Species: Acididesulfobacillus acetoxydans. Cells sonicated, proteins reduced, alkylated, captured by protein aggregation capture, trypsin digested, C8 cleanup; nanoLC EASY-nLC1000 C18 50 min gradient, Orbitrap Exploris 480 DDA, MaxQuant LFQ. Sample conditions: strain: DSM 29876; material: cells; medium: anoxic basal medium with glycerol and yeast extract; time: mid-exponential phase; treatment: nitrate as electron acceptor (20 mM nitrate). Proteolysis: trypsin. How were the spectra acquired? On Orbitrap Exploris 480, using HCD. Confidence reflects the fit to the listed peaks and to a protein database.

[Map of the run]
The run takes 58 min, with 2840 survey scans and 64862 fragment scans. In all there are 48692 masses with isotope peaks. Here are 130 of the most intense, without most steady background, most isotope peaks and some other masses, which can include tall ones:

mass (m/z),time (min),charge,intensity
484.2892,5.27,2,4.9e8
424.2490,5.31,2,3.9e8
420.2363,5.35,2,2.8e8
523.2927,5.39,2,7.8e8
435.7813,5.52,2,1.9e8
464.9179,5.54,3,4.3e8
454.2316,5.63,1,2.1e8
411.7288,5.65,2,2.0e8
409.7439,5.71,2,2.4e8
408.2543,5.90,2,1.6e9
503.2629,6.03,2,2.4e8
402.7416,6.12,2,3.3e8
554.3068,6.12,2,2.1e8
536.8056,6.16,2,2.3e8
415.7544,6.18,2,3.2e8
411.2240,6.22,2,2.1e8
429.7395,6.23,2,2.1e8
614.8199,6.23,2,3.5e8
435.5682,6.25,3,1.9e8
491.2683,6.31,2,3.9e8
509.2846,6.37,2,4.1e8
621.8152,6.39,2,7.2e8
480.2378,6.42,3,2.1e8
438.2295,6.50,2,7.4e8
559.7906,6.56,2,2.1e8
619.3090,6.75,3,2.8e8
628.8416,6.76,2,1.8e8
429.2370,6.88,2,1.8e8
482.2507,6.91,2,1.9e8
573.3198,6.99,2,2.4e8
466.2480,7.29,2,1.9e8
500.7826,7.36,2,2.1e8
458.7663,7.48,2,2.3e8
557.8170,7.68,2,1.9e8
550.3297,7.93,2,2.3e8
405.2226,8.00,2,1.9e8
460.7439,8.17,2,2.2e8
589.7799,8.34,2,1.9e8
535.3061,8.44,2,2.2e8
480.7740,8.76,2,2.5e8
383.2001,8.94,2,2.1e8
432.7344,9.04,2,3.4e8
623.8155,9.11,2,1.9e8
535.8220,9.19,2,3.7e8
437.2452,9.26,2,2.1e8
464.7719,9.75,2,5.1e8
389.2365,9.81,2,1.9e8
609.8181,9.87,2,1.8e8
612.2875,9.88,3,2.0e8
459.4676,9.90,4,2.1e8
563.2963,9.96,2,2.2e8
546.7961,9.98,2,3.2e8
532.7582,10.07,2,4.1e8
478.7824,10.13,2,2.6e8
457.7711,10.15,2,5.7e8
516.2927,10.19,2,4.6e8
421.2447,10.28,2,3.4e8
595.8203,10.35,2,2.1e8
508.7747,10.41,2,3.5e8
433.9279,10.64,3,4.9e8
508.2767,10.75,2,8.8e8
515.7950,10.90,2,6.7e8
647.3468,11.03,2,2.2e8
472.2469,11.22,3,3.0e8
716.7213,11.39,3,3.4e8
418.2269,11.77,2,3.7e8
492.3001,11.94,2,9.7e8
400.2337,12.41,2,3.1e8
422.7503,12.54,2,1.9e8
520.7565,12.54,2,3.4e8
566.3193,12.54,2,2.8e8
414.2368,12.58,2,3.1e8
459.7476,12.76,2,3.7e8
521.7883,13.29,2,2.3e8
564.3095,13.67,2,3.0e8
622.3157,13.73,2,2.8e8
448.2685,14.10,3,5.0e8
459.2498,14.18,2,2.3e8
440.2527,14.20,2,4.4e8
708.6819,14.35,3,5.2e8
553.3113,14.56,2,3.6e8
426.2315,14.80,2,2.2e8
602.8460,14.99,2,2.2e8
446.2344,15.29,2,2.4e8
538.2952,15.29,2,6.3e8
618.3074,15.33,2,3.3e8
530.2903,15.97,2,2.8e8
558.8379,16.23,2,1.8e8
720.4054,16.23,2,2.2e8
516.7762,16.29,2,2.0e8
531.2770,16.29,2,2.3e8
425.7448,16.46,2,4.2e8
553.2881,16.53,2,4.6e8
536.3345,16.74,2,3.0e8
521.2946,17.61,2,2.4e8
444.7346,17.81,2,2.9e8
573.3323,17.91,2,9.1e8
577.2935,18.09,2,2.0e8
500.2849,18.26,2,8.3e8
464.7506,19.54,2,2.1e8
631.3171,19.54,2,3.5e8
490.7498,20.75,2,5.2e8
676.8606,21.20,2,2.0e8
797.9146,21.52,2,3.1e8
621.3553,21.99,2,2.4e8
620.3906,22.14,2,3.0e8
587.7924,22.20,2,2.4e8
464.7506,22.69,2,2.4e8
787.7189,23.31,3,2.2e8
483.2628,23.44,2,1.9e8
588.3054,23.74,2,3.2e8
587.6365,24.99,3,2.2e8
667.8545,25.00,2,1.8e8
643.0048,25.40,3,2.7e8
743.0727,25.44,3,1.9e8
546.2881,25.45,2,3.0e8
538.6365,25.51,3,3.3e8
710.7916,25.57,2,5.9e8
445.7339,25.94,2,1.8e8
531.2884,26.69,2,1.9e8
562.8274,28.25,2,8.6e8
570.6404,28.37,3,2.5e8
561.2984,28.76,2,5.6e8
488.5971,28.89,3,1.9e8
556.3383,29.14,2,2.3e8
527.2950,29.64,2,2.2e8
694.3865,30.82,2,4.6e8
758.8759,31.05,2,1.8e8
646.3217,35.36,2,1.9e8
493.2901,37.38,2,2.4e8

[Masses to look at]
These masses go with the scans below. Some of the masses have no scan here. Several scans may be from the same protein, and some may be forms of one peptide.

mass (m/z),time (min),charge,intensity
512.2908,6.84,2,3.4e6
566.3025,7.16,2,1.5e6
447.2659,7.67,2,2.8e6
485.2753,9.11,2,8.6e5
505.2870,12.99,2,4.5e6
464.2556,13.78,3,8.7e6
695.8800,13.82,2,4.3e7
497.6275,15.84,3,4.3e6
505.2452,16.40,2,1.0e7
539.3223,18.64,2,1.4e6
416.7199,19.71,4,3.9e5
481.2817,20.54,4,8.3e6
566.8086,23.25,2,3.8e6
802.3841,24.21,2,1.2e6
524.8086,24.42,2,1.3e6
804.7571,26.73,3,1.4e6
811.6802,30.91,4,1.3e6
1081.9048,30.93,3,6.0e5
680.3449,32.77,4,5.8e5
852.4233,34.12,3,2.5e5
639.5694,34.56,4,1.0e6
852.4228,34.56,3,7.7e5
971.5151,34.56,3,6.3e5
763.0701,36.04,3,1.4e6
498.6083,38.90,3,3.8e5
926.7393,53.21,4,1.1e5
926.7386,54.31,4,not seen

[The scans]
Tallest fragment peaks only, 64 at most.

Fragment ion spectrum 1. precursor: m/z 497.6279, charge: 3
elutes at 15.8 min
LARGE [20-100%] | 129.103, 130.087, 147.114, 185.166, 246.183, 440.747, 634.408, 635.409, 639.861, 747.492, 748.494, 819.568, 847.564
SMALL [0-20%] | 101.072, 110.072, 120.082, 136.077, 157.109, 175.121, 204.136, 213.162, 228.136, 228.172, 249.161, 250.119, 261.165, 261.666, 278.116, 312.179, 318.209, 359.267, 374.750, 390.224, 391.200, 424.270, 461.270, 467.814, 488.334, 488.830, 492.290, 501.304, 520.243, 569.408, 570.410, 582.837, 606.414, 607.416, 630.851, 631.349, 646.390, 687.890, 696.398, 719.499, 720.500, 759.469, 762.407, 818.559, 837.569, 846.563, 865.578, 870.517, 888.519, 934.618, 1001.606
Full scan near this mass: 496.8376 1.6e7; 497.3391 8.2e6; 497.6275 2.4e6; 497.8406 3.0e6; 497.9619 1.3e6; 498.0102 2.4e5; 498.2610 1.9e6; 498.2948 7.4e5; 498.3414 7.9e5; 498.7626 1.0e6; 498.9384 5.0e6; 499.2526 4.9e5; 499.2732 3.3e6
Suggested sequence: VLNYIEIGKKEGK (confident)
Source protein: L-glutamate gamma-semialdehyde dehydrogenase (DEACI_1914, A0A8S0X513)
Peak annotations: 147.114 is y1, 204.136 is y2, 461.270 is y4, 646.390 is y6, 759.469 is y7, 888.519 is y8, 1001.606 is y9, 501.304 is y9 2+, 582.837 is y10 2+, 639.861 is y11 2+, 696.398 is y12 2+, 213.162 is b2, 129.103 is y1-H2O, 130.087 is y1-NH3, 870.517 is y8-H2O, 630.851 is y11-H2O 2+, 631.349 is y11-NH3 2+, 687.890 is y12-NH3 2+, 185.166 is a2, 391.200 is internal-LNY, 520.243 is internal-NYIE, 136.077 is imm Y
Probably co-isolated: RPAVPILVK/2 at m/z 496.84, with 246.183 is y2, 359.267 is y3, 424.270 is b4, 569.408 is y5, 634.408 is b6, 747.492 is b7, 846.563 is b8

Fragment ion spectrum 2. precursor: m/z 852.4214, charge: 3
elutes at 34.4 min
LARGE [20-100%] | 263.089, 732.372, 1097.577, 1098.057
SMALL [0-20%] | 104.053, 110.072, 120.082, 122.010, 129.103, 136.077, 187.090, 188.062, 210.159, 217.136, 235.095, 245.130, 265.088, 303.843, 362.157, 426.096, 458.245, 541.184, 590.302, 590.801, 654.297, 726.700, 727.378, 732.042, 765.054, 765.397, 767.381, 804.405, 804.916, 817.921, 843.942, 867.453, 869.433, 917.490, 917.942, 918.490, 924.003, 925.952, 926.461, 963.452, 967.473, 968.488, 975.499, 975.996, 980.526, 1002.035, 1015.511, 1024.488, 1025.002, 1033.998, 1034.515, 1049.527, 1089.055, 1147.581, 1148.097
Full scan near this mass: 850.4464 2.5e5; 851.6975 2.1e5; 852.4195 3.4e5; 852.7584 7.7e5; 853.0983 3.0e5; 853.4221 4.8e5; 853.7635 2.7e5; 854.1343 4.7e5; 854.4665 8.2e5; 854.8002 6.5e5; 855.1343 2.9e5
Suggested sequence: MMVPFVNETLVDFRQESNRDK (fairly confident)
Source protein: L-glutamate gamma-semialdehyde dehydrogenase (DEACI_1914, A0A8S0X513)
Peak annotations: 590.302 is y9 2+, 804.405 is y13 2+, 925.952 is y15 2+, 975.499 is y16 2+, 732.042 is y18 3+, 263.089 is b2, 362.157 is b3, 129.103 is y1-H2O, 1015.511 is y8-NH3, 1089.055 is y18-NH3 2+, 235.095 is a2, 458.245 is internal-PFVN, 104.053 is imm M, 120.082 is imm F, 590.801 is y9 2+ iso1, 926.461 is y15 2+ iso1

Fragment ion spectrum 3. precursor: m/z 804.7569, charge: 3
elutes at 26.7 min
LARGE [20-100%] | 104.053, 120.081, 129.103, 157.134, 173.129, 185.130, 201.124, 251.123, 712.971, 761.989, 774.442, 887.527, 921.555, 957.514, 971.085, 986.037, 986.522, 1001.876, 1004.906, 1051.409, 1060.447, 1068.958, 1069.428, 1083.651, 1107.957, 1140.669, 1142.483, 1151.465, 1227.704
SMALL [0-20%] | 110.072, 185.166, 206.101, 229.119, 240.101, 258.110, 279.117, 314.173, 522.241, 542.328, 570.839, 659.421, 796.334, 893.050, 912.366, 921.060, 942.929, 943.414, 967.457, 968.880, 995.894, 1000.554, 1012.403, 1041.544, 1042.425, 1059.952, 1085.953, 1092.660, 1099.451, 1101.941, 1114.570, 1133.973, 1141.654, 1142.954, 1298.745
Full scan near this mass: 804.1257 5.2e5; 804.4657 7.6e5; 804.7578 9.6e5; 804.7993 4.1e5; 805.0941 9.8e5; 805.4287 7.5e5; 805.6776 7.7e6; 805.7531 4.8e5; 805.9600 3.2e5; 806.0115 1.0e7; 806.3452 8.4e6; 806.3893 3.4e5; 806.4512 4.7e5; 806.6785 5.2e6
Suggested sequence: ALEQGPADANFASGPVIDAKALEK (fairly confident)
Source protein: L-glutamate gamma-semialdehyde dehydrogenase (DEACI_1914, A0A8S0X513)
Peak annotations: 659.421 is y6, 774.442 is y7, 887.527 is y8, 1083.651 is y10, 542.328 is y10 2+, 1140.669 is y11, 570.839 is y11 2+, 1227.704 is y12, 1298.745 is y13, 957.514 is y19 2+, 1114.570 is y22 2+, 185.130 is b2, 314.173 is b3, 967.457 is b10, 129.103 is y1-H2O, 1041.544 is y21-NH3 2+, 157.134 is a2, 258.110 is internal-ADA, 120.081 is imm F

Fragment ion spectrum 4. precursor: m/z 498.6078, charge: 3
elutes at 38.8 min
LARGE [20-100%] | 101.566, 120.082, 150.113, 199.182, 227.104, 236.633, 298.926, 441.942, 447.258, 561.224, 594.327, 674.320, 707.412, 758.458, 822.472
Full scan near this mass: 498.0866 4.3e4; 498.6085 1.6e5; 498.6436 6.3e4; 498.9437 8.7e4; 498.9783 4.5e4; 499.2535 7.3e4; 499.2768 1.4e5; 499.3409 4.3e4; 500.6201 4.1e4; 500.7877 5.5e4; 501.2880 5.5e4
Suggested sequence: AGGPDYLLLFTQAK (fairly confident)
Source protein: L-glutamate gamma-semialdehyde dehydrogenase (DEACI_1914, A0A8S0X513)
Peak annotations: 447.258 is y4, 594.327 is y5, 707.412 is y6, 674.320 is b7, 120.082 is imm F

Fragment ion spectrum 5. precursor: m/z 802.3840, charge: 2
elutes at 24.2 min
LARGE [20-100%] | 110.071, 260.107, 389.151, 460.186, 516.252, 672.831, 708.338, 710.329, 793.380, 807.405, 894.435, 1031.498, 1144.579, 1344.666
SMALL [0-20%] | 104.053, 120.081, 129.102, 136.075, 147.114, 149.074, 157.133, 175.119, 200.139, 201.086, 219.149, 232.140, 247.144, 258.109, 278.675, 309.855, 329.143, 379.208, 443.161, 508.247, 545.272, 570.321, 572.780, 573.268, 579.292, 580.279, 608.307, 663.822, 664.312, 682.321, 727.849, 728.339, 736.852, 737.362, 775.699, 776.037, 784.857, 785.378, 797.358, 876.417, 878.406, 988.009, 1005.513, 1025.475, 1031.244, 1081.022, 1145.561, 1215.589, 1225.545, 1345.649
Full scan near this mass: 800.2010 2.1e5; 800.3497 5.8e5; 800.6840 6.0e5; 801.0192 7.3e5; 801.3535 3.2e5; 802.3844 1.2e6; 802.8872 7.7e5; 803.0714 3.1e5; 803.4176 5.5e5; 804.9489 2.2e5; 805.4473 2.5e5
Suggested sequence: MQEALHSVEAEFGR (confident)
Source protein: L-glutamate gamma-semialdehyde dehydrogenase (DEACI_1914, A0A8S0X513)
Peak annotations: 175.119 is y1, 232.140 is y2, 379.208 is y3, 508.247 is y4, 579.292 is y5, 708.338 is y6, 807.405 is y7, 894.435 is y8, 1031.498 is y9, 516.252 is y9 2+, 1144.579 is y10, 572.780 is y10 2+, 1215.589 is y11, 608.307 is y11 2+, 1344.666 is y12, 672.831 is y12 2+, 736.852 is y13 2+, 260.107 is b2, 389.151 is b3, 460.186 is b4, 573.268 is b5, 710.329 is b6, 797.358 is b7, 1025.475 is b9, 1225.545 is b11, 876.417 is y8-H2O, 663.822 is y12-H2O 2+, 664.312 is y12-NH3 2+, 727.849 is y13-H2O 2+, 728.339 is y13-NH3 2+, 443.161 is b4-NH3, 878.406 is b8-H2O, 545.272 is a5, 793.380 is prec-H2O 2+, 201.086 is internal-EA, 258.109 is internal-QE, 329.143 is internal-QEA, 104.053 is imm M, 110.071 is imm H, 120.081 is imm F

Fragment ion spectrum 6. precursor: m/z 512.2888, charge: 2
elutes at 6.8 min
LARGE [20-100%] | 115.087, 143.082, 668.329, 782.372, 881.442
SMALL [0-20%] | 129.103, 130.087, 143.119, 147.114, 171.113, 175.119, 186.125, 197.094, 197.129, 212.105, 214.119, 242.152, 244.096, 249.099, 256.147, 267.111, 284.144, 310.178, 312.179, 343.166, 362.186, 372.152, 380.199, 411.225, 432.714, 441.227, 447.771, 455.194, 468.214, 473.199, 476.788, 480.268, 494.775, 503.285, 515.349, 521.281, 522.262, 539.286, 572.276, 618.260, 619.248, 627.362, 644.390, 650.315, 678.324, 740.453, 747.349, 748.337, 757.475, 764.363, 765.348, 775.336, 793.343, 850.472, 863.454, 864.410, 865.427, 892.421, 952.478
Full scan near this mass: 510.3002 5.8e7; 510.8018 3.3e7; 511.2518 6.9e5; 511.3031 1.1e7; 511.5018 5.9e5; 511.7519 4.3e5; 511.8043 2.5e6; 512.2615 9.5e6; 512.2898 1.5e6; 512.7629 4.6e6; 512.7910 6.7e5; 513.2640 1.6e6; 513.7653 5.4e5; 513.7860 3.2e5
Suggested sequence: EHLEIARR (fairly confident)
Source protein: L-glutamate gamma-semialdehyde dehydrogenase (DEACI_1914, A0A8S0X513)
Peak annotations: 175.119 is y1, 515.349 is y4, 644.390 is y5, 757.475 is y6, 447.771 is y7 2+, 267.111 is b2, 380.199 is b3, 627.362 is y5-NH3, 740.453 is y6-NH3, 249.099 is b2-H2O, 362.186 is b3-H2O, 503.285 is prec-H2O 2+

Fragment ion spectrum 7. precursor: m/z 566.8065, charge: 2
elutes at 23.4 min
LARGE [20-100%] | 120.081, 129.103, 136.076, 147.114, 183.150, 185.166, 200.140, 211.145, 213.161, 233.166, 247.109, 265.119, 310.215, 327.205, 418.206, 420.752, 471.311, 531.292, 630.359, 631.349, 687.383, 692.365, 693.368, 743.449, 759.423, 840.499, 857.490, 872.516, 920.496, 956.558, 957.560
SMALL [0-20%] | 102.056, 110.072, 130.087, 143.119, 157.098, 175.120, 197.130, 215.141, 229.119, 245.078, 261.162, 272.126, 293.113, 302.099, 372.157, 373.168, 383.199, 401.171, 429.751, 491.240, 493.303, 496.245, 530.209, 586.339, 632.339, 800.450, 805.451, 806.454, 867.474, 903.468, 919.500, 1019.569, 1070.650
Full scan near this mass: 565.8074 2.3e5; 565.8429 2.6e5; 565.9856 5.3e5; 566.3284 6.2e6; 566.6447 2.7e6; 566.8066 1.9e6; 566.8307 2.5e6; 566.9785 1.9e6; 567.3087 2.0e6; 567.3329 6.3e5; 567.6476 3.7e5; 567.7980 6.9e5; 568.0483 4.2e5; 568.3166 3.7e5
Suggested sequence: EYPLVIGGER (confident)
Source protein: L-glutamate gamma-semialdehyde dehydrogenase (DEACI_1914, A0A8S0X513)
Peak annotations: 175.120 is y1, 418.206 is y4, 531.292 is y5, 630.359 is y6, 743.449 is y7, 840.499 is y8, 420.752 is y8 2+, 293.113 is b2, 372.157 is b3-H2O, 102.056 is a1, 265.119 is a2, 310.215 is internal-PLV, 136.076 is imm Y
Probably co-isolated: LVNLPVGEYK/2 at m/z 566.33, with 147.114 is y1, 213.161 is b2, 327.205 is b3, 496.245 is y4, 692.365 is y6, 805.451 is y7, 919.500 is y8

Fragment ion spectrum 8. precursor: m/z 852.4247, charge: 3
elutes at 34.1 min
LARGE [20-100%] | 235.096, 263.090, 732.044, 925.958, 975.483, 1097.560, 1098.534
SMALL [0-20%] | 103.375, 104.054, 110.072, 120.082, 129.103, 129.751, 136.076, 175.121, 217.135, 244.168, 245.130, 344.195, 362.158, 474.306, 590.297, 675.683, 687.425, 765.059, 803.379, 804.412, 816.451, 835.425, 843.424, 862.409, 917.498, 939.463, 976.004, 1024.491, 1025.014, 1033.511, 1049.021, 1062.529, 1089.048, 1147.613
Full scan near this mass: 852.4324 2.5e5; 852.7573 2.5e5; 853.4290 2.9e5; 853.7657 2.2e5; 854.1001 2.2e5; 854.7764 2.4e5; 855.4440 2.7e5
The same precursor as scan 2 and at about the same time. Recurring here: scan 2's b2, b3, y9 2+, y13 2+, y15 2+ and y16 2+.
Suggested sequence: MMVPFVNETLVDFRQESNRDK (fairly confident)
Source protein: L-glutamate gamma-semialdehyde dehydrogenase (DEACI_1914, A0A8S0X513)
Peak annotations: 590.297 is y9 2+, 804.412 is y13 2+, 925.958 is y15 2+, 975.483 is y16 2+, 1049.021 is y17 2+, 1097.560 is y18 2+, 765.059 is y19 3+, 263.090 is b2, 362.158 is b3, 129.103 is y1-H2O, 1089.048 is y18-NH3 2+, 235.096 is a2, 217.135 is internal-PF-CO, 245.130 is internal-PF, 104.054 is imm M, 120.082 is imm F

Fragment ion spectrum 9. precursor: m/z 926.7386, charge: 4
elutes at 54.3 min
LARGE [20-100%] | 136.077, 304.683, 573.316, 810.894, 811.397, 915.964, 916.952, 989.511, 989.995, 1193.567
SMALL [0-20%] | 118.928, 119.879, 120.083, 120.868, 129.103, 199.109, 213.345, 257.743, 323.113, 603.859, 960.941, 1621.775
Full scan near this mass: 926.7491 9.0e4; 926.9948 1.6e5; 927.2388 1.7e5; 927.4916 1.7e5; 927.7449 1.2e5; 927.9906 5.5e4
Suggested sequence: VTAGKPILALQNIEDYFPLPADFVHDDSVFMLK (tentative)
Source protein: LexA repressor (lexA, A0A8S0WPI3), if the peptide is right
Peak annotations: 810.894 is y14 2+, 915.964 is y16 2+, 989.511 is y17 2+, 603.859 is b12 2+, 129.103 is y1-H2O, 120.083 is imm F, 136.077 is imm Y, 811.397 is y14 2+ iso1

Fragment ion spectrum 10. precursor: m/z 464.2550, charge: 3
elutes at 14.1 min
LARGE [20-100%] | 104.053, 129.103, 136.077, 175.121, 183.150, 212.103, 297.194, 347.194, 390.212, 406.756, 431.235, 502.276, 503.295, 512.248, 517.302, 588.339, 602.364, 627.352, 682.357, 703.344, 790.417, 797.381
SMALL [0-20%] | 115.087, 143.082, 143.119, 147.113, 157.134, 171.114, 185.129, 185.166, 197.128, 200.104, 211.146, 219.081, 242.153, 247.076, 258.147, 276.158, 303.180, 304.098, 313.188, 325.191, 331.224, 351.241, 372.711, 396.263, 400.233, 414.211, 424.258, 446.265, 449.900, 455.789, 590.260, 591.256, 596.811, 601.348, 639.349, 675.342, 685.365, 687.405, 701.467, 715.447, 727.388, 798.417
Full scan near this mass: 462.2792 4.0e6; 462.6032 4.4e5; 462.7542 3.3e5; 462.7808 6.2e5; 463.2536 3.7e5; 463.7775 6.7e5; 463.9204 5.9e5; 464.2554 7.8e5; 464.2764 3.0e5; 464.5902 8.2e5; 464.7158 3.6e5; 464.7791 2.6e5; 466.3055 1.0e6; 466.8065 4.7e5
Suggested sequence: KNEVVGYVAQAGR (confident)
Source protein: L-glutamate gamma-semialdehyde dehydrogenase (DEACI_1914, A0A8S0X513)
Peak annotations: 175.121 is y1, 303.180 is y3, 431.235 is y4, 502.276 is y5, 601.348 is y6, 627.352 is b6, 790.417 is b7, 414.211 is y4-NH3, 136.077 is imm Y
Probably co-isolated: M(+15.99)NKAELVAAVAEK/3 at m/z 463.92, with 147.113 is y1, 276.158 is y2, 347.194 is y3, 446.265 is y4, 517.302 is y5, 588.339 is y6, 687.405 is y7

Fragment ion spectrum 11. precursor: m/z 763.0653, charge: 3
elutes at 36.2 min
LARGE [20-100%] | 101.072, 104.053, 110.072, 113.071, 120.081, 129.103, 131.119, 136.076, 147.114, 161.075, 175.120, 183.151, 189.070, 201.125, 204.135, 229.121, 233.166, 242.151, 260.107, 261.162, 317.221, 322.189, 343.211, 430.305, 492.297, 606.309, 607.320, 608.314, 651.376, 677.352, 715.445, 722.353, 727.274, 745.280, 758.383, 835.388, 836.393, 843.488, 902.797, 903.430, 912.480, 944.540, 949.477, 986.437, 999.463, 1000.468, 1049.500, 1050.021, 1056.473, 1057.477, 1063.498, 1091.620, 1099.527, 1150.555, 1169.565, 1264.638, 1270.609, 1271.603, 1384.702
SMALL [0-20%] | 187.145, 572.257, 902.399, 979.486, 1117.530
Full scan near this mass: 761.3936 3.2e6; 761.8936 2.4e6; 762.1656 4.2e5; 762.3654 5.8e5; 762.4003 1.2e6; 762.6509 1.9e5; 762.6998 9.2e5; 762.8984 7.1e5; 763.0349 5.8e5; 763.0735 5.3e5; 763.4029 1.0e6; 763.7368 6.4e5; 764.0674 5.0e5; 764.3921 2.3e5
Suggested sequence: LQPENSAMDPIFTQDAVILGK (confident)
Source protein: LexA repressor (lexA, A0A8S0WPI3)
Peak annotations: 147.114 is y1, 204.135 is y2, 317.221 is y3, 430.305 is y4, 715.445 is y7, 843.488 is y8, 944.540 is y9, 1091.620 is y10, 651.376 is y12 2+, 242.151 is b2, 986.437 is b9, 129.103 is y1-H2O, 722.353 is b7-H2O, 101.072 is imm Q, 104.053 is imm M, 120.081 is imm F
Probably co-isolated: GMAAYAEHALTLGYNDDGIFR/3 at m/z 762.36, with 175.120 is y1, 189.070 is b2, 260.107 is b3, 322.189 is y2, 492.297 is y4, 607.320 is y5, 836.393 is y7, 999.463 is y8, 1169.565 is y10, 1270.609 is y11

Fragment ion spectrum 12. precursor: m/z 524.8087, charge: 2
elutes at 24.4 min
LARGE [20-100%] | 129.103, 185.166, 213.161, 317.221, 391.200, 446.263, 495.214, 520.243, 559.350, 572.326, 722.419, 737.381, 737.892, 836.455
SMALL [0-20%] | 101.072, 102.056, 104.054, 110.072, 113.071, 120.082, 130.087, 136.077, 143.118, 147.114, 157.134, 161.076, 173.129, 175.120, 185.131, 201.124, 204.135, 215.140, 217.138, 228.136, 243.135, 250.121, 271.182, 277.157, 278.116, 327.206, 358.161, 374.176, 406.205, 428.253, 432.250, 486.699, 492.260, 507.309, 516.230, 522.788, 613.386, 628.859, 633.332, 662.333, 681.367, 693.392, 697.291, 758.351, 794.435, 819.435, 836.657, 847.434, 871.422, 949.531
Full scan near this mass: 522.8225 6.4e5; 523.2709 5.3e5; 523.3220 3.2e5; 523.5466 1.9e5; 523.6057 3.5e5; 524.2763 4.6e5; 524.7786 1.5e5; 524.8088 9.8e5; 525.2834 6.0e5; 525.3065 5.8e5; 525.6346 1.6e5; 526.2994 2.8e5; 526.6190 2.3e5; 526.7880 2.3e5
Against scan 1, the neutral mass is about 442.26 Da lighter. The peaks in common include scan 1's b2, y1 and y2. Shifted by that mass: scan 1's y8 to 446.263 (y4 here), y9 to 559.350 (y5 here).
Suggested sequence: VLNYIEIGK (confident)
Source protein: L-glutamate gamma-semialdehyde dehydrogenase (DEACI_1914, A0A8S0X513)
Peak annotations: 147.114 is y1, 204.135 is y2, 317.221 is y3, 446.263 is y4, 559.350 is y5, 722.419 is y6, 836.455 is y7, 949.531 is y8, 213.161 is b2, 327.206 is b3, 129.103 is y1-H2O, 130.087 is y1-NH3, 428.253 is y4-H2O, 819.435 is y7-NH3, 185.166 is a2, 215.140 is internal-IE-CO, 228.136 is internal-LN, 243.135 is internal-IE, 250.121 is internal-NY-CO, 277.157 is internal-YI, 278.116 is internal-NY, 391.200 is internal-LNY, 520.243 is internal-NYIE, 102.056 is imm E, 136.077 is imm Y

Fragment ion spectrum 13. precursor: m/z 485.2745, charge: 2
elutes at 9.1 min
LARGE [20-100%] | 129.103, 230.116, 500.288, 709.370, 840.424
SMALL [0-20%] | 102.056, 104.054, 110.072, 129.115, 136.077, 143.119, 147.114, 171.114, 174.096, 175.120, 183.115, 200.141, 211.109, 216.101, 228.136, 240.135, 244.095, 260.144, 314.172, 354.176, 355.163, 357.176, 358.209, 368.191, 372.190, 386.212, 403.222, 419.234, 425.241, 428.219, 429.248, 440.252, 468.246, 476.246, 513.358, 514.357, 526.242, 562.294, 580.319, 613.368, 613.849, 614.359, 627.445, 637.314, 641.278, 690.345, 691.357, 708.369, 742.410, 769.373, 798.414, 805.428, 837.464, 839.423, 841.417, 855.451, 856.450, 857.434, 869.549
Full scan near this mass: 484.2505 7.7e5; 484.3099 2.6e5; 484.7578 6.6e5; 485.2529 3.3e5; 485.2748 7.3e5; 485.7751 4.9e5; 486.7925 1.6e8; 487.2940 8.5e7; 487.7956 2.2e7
Suggested sequence: INELAAKPN (confident)
Source protein: L-glutamate gamma-semialdehyde dehydrogenase (DEACI_1914, A0A8S0X513)
Peak annotations: 230.116 is y2, 358.209 is y3, 429.248 is y4, 500.288 is y5, 613.368 is y6, 742.410 is y7, 856.450 is y8, 228.136 is b2, 357.176 is b3, 839.423 is y8-NH3, 211.109 is b2-NH3, 200.141 is a2, 314.172 is internal-ELA, 102.056 is imm E

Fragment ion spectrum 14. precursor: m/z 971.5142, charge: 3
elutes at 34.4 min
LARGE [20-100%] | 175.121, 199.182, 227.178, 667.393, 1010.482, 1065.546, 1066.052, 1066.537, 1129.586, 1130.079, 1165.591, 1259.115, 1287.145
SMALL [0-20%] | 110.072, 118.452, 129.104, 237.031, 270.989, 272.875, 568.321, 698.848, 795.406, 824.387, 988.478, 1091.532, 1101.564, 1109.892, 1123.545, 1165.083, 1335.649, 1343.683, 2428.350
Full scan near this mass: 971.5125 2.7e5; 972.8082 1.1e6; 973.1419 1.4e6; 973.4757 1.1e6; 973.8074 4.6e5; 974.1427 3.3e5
Suggested sequence: not identified

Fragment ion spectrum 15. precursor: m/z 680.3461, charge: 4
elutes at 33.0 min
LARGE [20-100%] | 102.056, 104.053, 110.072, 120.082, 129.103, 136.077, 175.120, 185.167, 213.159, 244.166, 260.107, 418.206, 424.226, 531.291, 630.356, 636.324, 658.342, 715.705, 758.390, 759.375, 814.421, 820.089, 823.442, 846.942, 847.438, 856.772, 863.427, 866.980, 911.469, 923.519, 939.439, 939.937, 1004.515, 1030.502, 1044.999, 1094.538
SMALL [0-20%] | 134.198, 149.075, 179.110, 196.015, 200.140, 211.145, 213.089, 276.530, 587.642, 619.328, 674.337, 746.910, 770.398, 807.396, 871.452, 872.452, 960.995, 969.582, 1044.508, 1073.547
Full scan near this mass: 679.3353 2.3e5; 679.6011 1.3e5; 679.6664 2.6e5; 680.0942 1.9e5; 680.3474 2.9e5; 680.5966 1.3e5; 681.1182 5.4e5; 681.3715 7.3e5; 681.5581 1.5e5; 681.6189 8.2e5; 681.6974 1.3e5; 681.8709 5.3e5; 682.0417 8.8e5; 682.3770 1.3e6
Suggested sequence: MQEALHSVEAEFGREYPLVIGGER with an M+1 precursor (confident)
Source protein: L-glutamate gamma-semialdehyde dehydrogenase (DEACI_1914, A0A8S0X513)
Peak annotations: 175.120 is y1, 418.206 is y4, 531.291 is y5, 630.356 is y6, 746.910 is y13 2+, 846.942 is y15 2+, 911.469 is y16 2+, 960.995 is y17 2+, 1004.515 is y18 2+, 715.705 is y19 3+, 820.089 is y22 3+, 260.107 is b2, 939.439 is b16 2+, 1044.508 is b18 2+, 102.056 is imm E, 104.053 is imm M, 110.072 is imm H, 120.082 is imm F, 136.077 is imm Y, 847.438 is y15 2+ iso1, 939.937 is b16 2+ iso1

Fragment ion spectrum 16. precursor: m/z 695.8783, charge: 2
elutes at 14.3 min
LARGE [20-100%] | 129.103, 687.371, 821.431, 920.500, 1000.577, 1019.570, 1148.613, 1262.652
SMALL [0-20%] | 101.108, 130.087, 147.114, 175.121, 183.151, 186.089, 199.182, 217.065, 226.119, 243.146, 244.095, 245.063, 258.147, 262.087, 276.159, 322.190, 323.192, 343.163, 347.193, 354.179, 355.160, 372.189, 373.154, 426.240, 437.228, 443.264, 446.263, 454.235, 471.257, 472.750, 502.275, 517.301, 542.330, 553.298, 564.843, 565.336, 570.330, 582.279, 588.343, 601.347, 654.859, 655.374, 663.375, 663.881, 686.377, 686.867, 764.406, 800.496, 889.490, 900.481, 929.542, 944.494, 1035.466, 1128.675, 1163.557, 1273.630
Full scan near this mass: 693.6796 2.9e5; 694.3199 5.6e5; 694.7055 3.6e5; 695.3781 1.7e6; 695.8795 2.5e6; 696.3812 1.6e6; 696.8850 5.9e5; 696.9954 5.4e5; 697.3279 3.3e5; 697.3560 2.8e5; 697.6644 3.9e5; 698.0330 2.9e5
The same neutral mass as scan 10, in a different charge state and at about the same time. Recurring here: that scan's y1, y5 and y6.
Suggested sequence: KNEVVGYVAQAGR (confident)
Source protein: L-glutamate gamma-semialdehyde dehydrogenase (DEACI_1914, A0A8S0X513)
Peak annotations: 175.121 is y1, 502.275 is y5, 601.347 is y6, 764.406 is y7, 821.431 is y8, 920.500 is y9, 1019.570 is y10, 1148.613 is y11, 1262.652 is y12, 243.146 is b2, 372.189 is b3, 471.257 is b4, 570.330 is b5, 889.490 is b8, 226.119 is b2-NH3, 354.179 is b3-H2O, 355.160 is b3-NH3, 454.235 is b4-NH3, 553.298 is b5-NH3, 101.108 is a1, 443.264 is a4, 542.330 is a5, 686.867 is prec-H2O 2+, 687.371 is prec-NH3 2+, 244.095 is internal-NE, 343.163 is internal-NEV

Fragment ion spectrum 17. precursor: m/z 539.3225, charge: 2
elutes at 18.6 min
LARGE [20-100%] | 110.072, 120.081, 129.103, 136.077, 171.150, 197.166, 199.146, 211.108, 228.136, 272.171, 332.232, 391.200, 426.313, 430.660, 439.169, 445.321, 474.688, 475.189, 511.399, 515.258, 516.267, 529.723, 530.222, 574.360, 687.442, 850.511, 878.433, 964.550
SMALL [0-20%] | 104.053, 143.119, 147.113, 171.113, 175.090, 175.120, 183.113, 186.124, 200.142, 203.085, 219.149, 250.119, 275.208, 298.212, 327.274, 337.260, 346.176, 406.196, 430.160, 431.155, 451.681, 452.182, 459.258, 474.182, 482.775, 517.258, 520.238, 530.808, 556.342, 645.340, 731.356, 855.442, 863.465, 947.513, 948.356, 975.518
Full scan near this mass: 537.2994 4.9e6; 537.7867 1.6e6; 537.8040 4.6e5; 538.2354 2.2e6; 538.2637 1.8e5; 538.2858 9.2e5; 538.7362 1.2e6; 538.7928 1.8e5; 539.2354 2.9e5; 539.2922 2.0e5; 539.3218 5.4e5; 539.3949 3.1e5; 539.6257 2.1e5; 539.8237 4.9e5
Suggested sequence: LNYIEIGKK (confident)
Source protein: L-glutamate gamma-semialdehyde dehydrogenase (DEACI_1914, A0A8S0X513)
Peak annotations: 147.113 is y1, 275.208 is y2, 332.232 is y3, 445.321 is y4, 574.360 is y5, 687.442 is y6, 850.511 is y7, 964.550 is y8, 482.775 is y8 2+, 228.136 is b2, 391.200 is b3, 129.103 is y1-H2O, 556.342 is y5-H2O, 947.513 is y8-NH3, 211.108 is b2-NH3, 200.142 is a2, 530.808 is prec-NH3 2+, 406.196 is internal-YIE, 136.077 is imm Y

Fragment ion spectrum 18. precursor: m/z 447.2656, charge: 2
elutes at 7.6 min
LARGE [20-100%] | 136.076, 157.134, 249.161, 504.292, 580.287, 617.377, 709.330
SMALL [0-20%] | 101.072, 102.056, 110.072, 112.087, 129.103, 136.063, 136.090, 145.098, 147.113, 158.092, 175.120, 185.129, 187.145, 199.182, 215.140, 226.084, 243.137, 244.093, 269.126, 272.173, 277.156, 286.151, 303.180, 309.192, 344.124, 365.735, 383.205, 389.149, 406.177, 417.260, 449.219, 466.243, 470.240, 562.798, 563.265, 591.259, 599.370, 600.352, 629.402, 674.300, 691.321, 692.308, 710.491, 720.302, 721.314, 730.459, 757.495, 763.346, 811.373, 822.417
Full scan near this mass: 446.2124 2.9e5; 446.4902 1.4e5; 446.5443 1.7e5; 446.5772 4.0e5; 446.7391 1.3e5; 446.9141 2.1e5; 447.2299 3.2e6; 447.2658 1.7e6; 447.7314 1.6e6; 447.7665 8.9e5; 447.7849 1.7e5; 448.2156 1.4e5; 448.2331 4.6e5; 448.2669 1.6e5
Suggested sequence: YILSNKR (confident)
Source protein: ParE toxin of type II toxin-antitoxin system, parDE (DEACI_2556, A0A8S0Y3A9)
Peak annotations: 175.120 is y1, 417.260 is y3, 504.292 is y4, 617.377 is y5, 309.192 is y5 2+, 730.459 is y6, 365.735 is y6 2+, 277.156 is b2, 158.092 is y1-NH3, 599.370 is y5-H2O, 600.352 is y5-NH3, 249.161 is a2, 112.087 is imm R-NH3, 136.076 is imm Y
Probably co-isolated: AIENYQR/2 at m/z 447.23, with 185.129 is b2, 303.180 is y2, 466.243 is y3, 580.287 is y4, 709.330 is y5, 822.417 is y6

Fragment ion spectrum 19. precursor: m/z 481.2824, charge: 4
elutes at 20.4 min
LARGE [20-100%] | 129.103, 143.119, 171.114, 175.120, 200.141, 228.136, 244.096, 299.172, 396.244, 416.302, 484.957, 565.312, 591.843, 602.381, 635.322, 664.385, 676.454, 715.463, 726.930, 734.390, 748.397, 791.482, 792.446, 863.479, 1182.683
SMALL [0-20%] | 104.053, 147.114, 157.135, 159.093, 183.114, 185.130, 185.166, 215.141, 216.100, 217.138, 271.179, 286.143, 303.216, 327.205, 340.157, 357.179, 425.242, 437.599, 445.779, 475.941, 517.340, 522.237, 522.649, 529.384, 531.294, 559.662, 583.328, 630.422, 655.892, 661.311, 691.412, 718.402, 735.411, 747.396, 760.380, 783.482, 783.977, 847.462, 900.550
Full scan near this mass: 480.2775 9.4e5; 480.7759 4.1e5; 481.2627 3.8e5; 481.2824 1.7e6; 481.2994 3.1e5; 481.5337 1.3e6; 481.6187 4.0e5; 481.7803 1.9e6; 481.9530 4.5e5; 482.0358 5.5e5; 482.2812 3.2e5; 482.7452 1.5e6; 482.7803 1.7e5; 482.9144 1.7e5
Against scan 13, the neutral mass is about 952.57 Da heavier. Shared peaks include that scan's b2 and b3. Shifted by that mass: that scan's y2 to 1182.683 (y10 here).
Suggested sequence: INELAAKPNAGQIWLKR (confident)
Source protein: L-glutamate gamma-semialdehyde dehydrogenase (DEACI_1914, A0A8S0X513)
Peak annotations: 175.120 is y1, 303.216 is y2, 416.302 is y3, 602.381 is y4, 715.463 is y5, 900.550 is y7, 1182.683 is y10, 591.843 is y10 2+, 655.892 is y11 2+, 437.599 is y11 3+, 691.412 is y12 2+, 726.930 is y13 2+, 484.957 is y13 3+, 783.482 is y14 2+, 522.649 is y14 3+, 228.136 is b2, 357.179 is b3, 340.157 is b3-NH3, 531.294 is b11-H2O 2+, 200.141 is a2, 271.179 is internal-AAK, 159.093 is imm W, 783.977 is y14 2+ iso1
Probably co-isolated: VAGAVGFSVR/2 at m/z 481.78, with 171.114 is b2, 299.172 is b4, 565.312 is y5, 664.385 is y6, 792.446 is y8, 863.479 is y9

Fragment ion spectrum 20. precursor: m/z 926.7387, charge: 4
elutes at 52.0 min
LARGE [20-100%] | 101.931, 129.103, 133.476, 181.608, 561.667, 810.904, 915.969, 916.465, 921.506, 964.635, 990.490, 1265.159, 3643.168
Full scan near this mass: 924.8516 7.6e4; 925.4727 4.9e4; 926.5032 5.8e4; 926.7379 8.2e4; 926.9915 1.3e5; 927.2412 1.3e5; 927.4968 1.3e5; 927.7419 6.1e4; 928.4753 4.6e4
Suggested sequence: VTAGKPILALQNIEDYFPLPADFVHDDSVFMLK (tentative)
Source protein: LexA repressor (lexA, A0A8S0WPI3), if the peptide is right
Peak annotations: 810.904 is y14 2+, 915.969 is y16 2+, 964.635 is b10, 129.103 is y1-H2O, 916.465 is y16 2+ iso1

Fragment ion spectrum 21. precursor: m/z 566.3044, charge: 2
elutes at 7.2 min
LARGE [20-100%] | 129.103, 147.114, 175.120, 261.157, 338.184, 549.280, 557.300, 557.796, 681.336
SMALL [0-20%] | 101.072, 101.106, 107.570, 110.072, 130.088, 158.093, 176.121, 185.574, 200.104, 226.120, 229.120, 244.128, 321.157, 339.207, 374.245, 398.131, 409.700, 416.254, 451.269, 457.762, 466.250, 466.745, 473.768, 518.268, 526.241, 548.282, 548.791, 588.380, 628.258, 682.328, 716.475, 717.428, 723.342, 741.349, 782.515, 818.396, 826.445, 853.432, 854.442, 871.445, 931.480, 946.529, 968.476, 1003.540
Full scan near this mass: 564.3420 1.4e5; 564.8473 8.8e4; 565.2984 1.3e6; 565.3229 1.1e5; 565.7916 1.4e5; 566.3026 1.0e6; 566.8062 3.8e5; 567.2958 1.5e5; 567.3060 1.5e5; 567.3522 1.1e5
Suggested sequence: QGDDKTILNK (confident)
Source protein: ParE toxin of type II toxin-antitoxin system, parDE (DEACI_2556, A0A8S0Y3A9)
Peak annotations: 147.114 is y1, 261.157 is y2, 374.245 is y3, 588.380 is y5, 716.475 is y6, 416.254 is y7 2+, 946.529 is y8, 473.768 is y8 2+, 1003.540 is y9, 871.445 is b8, 129.103 is y1-H2O, 130.088 is y1-NH3, 244.128 is y2-NH3, 398.131 is b4-H2O, 628.258 is b6-NH3, 741.349 is b7-NH3, 854.442 is b8-NH3, 968.476 is b9-NH3, 101.072 is a1, 158.093 is a2, 557.300 is prec-H2O 2+, 557.796 is prec-NH3 2+

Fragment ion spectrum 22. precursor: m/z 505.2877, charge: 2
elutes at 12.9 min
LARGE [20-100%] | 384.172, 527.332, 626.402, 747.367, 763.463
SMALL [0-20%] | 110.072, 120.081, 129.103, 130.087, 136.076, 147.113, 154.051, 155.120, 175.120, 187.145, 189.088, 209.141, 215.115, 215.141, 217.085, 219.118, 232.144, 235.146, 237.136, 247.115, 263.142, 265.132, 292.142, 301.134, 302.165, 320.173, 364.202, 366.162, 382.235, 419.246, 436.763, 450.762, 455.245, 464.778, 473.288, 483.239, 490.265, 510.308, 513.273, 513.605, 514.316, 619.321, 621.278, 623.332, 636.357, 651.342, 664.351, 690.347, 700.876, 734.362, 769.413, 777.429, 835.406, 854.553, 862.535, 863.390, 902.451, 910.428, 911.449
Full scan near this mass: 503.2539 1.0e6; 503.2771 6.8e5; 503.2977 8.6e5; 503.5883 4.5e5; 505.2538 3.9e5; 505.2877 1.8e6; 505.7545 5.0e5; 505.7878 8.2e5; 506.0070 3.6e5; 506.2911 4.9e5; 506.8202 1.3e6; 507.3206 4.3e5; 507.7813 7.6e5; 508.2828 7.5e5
Suggested sequence: M(+15.99)VHVPVVGR (confident)
Source protein: LexA repressor (lexA, A0A8S0WPI3)
Peak annotations: 175.120 is y1, 232.144 is y2, 527.332 is y5, 626.402 is y6, 763.463 is y7, 382.235 is y7 2+, 862.535 is y8, 247.115 is b2, 384.172 is b3, 483.239 is b4, 215.115 is y2-NH3, 510.308 is y5-NH3, 320.173 is b3-CH4SO, 366.162 is b3-H2O, 419.246 is b4-CH4SO, 219.118 is a2, 455.245 is a4, 473.288 is prec-CH4SO 2+, 209.141 is internal-VH-CO, 237.136 is internal-VH, 110.072 is imm H

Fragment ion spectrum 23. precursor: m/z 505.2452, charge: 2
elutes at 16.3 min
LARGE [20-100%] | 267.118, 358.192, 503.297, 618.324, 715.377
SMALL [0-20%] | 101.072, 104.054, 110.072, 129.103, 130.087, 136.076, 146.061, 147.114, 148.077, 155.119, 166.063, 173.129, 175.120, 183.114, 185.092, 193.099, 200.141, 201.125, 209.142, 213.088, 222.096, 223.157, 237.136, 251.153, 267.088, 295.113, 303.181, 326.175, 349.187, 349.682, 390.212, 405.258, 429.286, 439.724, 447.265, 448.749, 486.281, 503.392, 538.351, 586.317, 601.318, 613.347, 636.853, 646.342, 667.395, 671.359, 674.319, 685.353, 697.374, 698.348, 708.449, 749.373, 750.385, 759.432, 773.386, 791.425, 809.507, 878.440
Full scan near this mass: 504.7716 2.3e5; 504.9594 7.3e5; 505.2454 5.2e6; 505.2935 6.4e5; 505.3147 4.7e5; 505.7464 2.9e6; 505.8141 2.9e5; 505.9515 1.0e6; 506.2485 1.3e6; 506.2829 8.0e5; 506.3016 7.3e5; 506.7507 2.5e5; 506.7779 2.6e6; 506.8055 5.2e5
Suggested sequence: MYPDLSQR (confident)
Source protein: LexA repressor (lexA, A0A8S0WPI3)
Peak annotations: 175.120 is y1, 303.181 is y2, 390.212 is y3, 503.297 is y4, 618.324 is y5, 715.377 is y6, 358.192 is y6 2+, 878.440 is y7, 439.724 is y7 2+, 295.113 is b2, 697.374 is y6-H2O, 698.348 is y6-NH3, 349.187 is y6-H2O 2+, 349.682 is y6-NH3 2+, 267.118 is a2, 173.129 is internal-LS-CO, 183.114 is internal-LS-H2O, 185.092 is internal-PD-CO, 201.125 is internal-LS, 213.088 is internal-PD, 326.175 is internal-PDL, 101.072 is imm Q, 104.054 is imm M, 136.076 is imm Y

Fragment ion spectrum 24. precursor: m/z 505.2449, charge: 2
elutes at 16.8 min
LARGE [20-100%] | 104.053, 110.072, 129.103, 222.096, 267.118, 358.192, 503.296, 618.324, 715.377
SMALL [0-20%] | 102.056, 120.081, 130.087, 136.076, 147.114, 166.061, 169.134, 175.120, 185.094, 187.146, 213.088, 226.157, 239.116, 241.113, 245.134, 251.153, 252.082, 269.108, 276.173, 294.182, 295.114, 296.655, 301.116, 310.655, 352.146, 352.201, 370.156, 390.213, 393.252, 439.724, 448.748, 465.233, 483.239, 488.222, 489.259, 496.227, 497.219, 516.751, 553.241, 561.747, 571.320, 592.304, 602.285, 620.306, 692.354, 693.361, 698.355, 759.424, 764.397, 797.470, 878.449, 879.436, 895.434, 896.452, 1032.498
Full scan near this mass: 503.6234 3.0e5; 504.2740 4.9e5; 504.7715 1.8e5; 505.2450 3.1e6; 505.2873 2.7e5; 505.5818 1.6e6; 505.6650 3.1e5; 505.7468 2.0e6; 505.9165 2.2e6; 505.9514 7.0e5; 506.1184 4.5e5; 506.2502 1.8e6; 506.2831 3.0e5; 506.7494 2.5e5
Same precursor as scan 23. The peaks in common include scan 23's y1, y3, y4, y5, y6, y6 2+, y7 and y7 2+.
Suggested sequence: MYPDLSQR (confident)
Source protein: LexA repressor (lexA, A0A8S0WPI3)
Peak annotations: 175.120 is y1, 390.213 is y3, 503.296 is y4, 618.324 is y5, 715.377 is y6, 358.192 is y6 2+, 878.449 is y7, 439.724 is y7 2+, 295.114 is b2, 698.355 is y6-NH3, 267.118 is a2, 185.094 is internal-PD-CO, 213.088 is internal-PD, 104.053 is imm M, 136.076 is imm Y
Probably co-isolated: MHTIHMAGNEVFK/3 at m/z 505.58, with 147.114 is y1, 269.108 is b2, 294.182 is y2, 370.156 is b3, 393.252 is y3, 483.239 is b4, 693.361 is y6, 764.397 is y7, 895.434 is y8, 1032.498 is y9

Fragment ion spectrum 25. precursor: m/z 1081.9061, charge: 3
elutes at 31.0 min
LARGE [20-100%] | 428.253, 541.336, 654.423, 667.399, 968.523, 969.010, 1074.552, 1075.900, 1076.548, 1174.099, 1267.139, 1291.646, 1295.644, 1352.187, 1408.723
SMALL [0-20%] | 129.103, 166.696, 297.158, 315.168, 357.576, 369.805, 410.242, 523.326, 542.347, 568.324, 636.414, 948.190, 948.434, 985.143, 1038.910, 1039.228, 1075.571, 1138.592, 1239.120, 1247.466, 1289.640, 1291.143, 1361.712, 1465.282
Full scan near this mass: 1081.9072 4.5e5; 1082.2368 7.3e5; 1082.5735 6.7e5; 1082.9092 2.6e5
Suggested sequence: EGKLLLGGEAGAPDGYYVRPTIFGDVPPQAR (fairly confident)
Source protein: L-glutamate gamma-semialdehyde dehydrogenase (DEACI_1914, A0A8S0X513)
Peak annotations: 568.324 is y5, 667.399 is y6, 968.523 is y17 2+, 1074.552 is y19 2+, 1138.592 is y21 2+, 1174.099 is y22 2+, 1267.139 is y24 2+, 1295.644 is y25 2+, 1352.187 is y26 2+, 1408.723 is y27 2+, 1465.282 is y28 2+, 315.168 is b3, 428.253 is b4, 541.336 is b5, 654.423 is b6, 297.158 is b3-H2O, 410.242 is b4-H2O, 523.326 is b5-H2O, 636.414 is b6-H2O, 1291.646 is b14-NH3, 1075.900 is prec-H2O 3+

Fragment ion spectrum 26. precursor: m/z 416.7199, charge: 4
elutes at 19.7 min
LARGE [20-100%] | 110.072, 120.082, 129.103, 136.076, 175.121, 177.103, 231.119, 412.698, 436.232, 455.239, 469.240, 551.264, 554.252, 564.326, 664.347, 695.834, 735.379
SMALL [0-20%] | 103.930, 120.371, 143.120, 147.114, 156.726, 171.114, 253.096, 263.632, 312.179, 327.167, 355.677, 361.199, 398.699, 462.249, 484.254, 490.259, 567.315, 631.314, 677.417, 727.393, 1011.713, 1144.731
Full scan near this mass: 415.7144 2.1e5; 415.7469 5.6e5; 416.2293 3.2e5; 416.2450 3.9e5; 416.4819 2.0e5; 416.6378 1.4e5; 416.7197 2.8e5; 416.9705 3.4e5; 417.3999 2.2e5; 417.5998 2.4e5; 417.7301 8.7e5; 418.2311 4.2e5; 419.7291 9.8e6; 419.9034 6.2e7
Suggested sequence: REMHVGNLYFNRK (confident)
Source protein: L-glutamate gamma-semialdehyde dehydrogenase (DEACI_1914, A0A8S0X513)
Peak annotations: 147.114 is y1, 564.326 is y4, 727.393 is y5, 554.252 is b4, 327.167 is b5 2+, 355.677 is b6 2+, 412.698 is b7 2+, 469.240 is b8 2+, 129.103 is y1-H2O, 110.072 is imm H, 120.082 is imm F, 136.076 is imm Y

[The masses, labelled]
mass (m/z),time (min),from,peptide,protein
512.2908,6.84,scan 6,EHLEIARR,L-glutamate gamma-semialdehyde dehydrogenase (A0A8S0X513)
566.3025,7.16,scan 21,QGDDKTILNK,"ParE toxin of type II toxin-antitoxin system, parDE (A0A8S0Y3A9)"
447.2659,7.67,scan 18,YILSNKR,"ParE toxin of type II toxin-antitoxin system, parDE (A0A8S0Y3A9)"
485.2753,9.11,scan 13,INELAAKPN,L-glutamate gamma-semialdehyde dehydrogenase (A0A8S0X513)
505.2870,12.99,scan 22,M(+15.99)VHVPVVGR,lexA
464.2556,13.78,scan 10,KNEVVGYVAQAGR,L-glutamate gamma-semialdehyde dehydrogenase (A0A8S0X513)
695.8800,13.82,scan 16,KNEVVGYVAQAGR,L-glutamate gamma-semialdehyde dehydrogenase (A0A8S0X513)
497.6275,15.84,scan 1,VLNYIEIGKKEGK,L-glutamate gamma-semialdehyde dehydrogenase (A0A8S0X513)
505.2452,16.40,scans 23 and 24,MYPDLSQR,lexA
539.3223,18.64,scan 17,LNYIEIGKK,L-glutamate gamma-semialdehyde dehydrogenase (A0A8S0X513)
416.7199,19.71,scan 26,REMHVGNLYFNRK,L-glutamate gamma-semialdehyde dehydrogenase (A0A8S0X513)
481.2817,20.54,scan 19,INELAAKPNAGQIWLKR,L-glutamate gamma-semialdehyde dehydrogenase (A0A8S0X513)
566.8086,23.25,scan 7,EYPLVIGGER,L-glutamate gamma-semialdehyde dehydrogenase (A0A8S0X513)
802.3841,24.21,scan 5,MQEALHSVEAEFGR,L-glutamate gamma-semialdehyde dehydrogenase (A0A8S0X513)
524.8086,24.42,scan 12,VLNYIEIGK,L-glutamate gamma-semialdehyde dehydrogenase (A0A8S0X513)
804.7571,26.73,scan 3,ALEQGPADANFASGPVIDAKALEK,L-glutamate gamma-semialdehyde dehydrogenase (A0A8S0X513)
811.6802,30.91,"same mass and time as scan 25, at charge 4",EGKLLLGGEAGAPDGYYVRPTIFGDVPPQAR,L-glutamate gamma-semialdehyde dehydrogenase (A0A8S0X513)
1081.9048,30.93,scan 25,EGKLLLGGEAGAPDGYYVRPTIFGDVPPQAR,L-glutamate gamma-semialdehyde dehydrogenase (A0A8S0X513)
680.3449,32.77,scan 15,MQEALHSVEAEFGREYPLVIGGER with an M+1 precursor,L-glutamate gamma-semialdehyde dehydrogenase (A0A8S0X513)
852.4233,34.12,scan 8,MMVPFVNETLVDFRQESNRDK,L-glutamate gamma-semialdehyde dehydrogenase (A0A8S0X513)
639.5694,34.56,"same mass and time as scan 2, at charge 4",MMVPFVNETLVDFRQESNRDK,L-glutamate gamma-semialdehyde dehydrogenase (A0A8S0X513)
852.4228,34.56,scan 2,MMVPFVNETLVDFRQESNRDK,L-glutamate gamma-semialdehyde dehydrogenase (A0A8S0X513)
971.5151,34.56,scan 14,unlabelled,-
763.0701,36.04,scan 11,LQPENSAMDPIFTQDAVILGK,lexA
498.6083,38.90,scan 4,AGGPDYLLLFTQAK,L-glutamate gamma-semialdehyde dehydrogenase (A0A8S0X513)
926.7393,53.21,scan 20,VTAGKPILALQNIEDYFPLPADFVHDDSVFMLK (uncertain),"lexA, if the peptide is right"
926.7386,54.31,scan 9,VTAGKPILALQNIEDYFPLPADFVHDDSVFMLK (uncertain),"lexA, if the peptide is right"

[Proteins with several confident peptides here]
- Scans 1, 2, 3, 4, 5, 6, 7, 8, 10, 12, 13, 15, 16, 17, 19, 25 and 26: 15 peptides of L-glutamate gamma-semialdehyde dehydrogenase (DEACI_1914, A0A8S0X513). These scans cover residues 1-45, 60-72, 266-282, 346-410, 453-472 and 495-508 of its 514 residues.
- Scans 11, 22, 23 and 24: 3 peptides of LexA repressor (lexA, A0A8S0WPI3). These scans cover residues 1-8, 82-90 and 176-196 of its 205 residues. Scans 9 and 20 may belong here too.
- Scans 18 and 21: 2 peptides of ParE toxin of type II toxin-antitoxin system, parDE (DEACI_2556, A0A8S0Y3A9). These scans cover residues 71-77 and 99-108 of its 108 residues.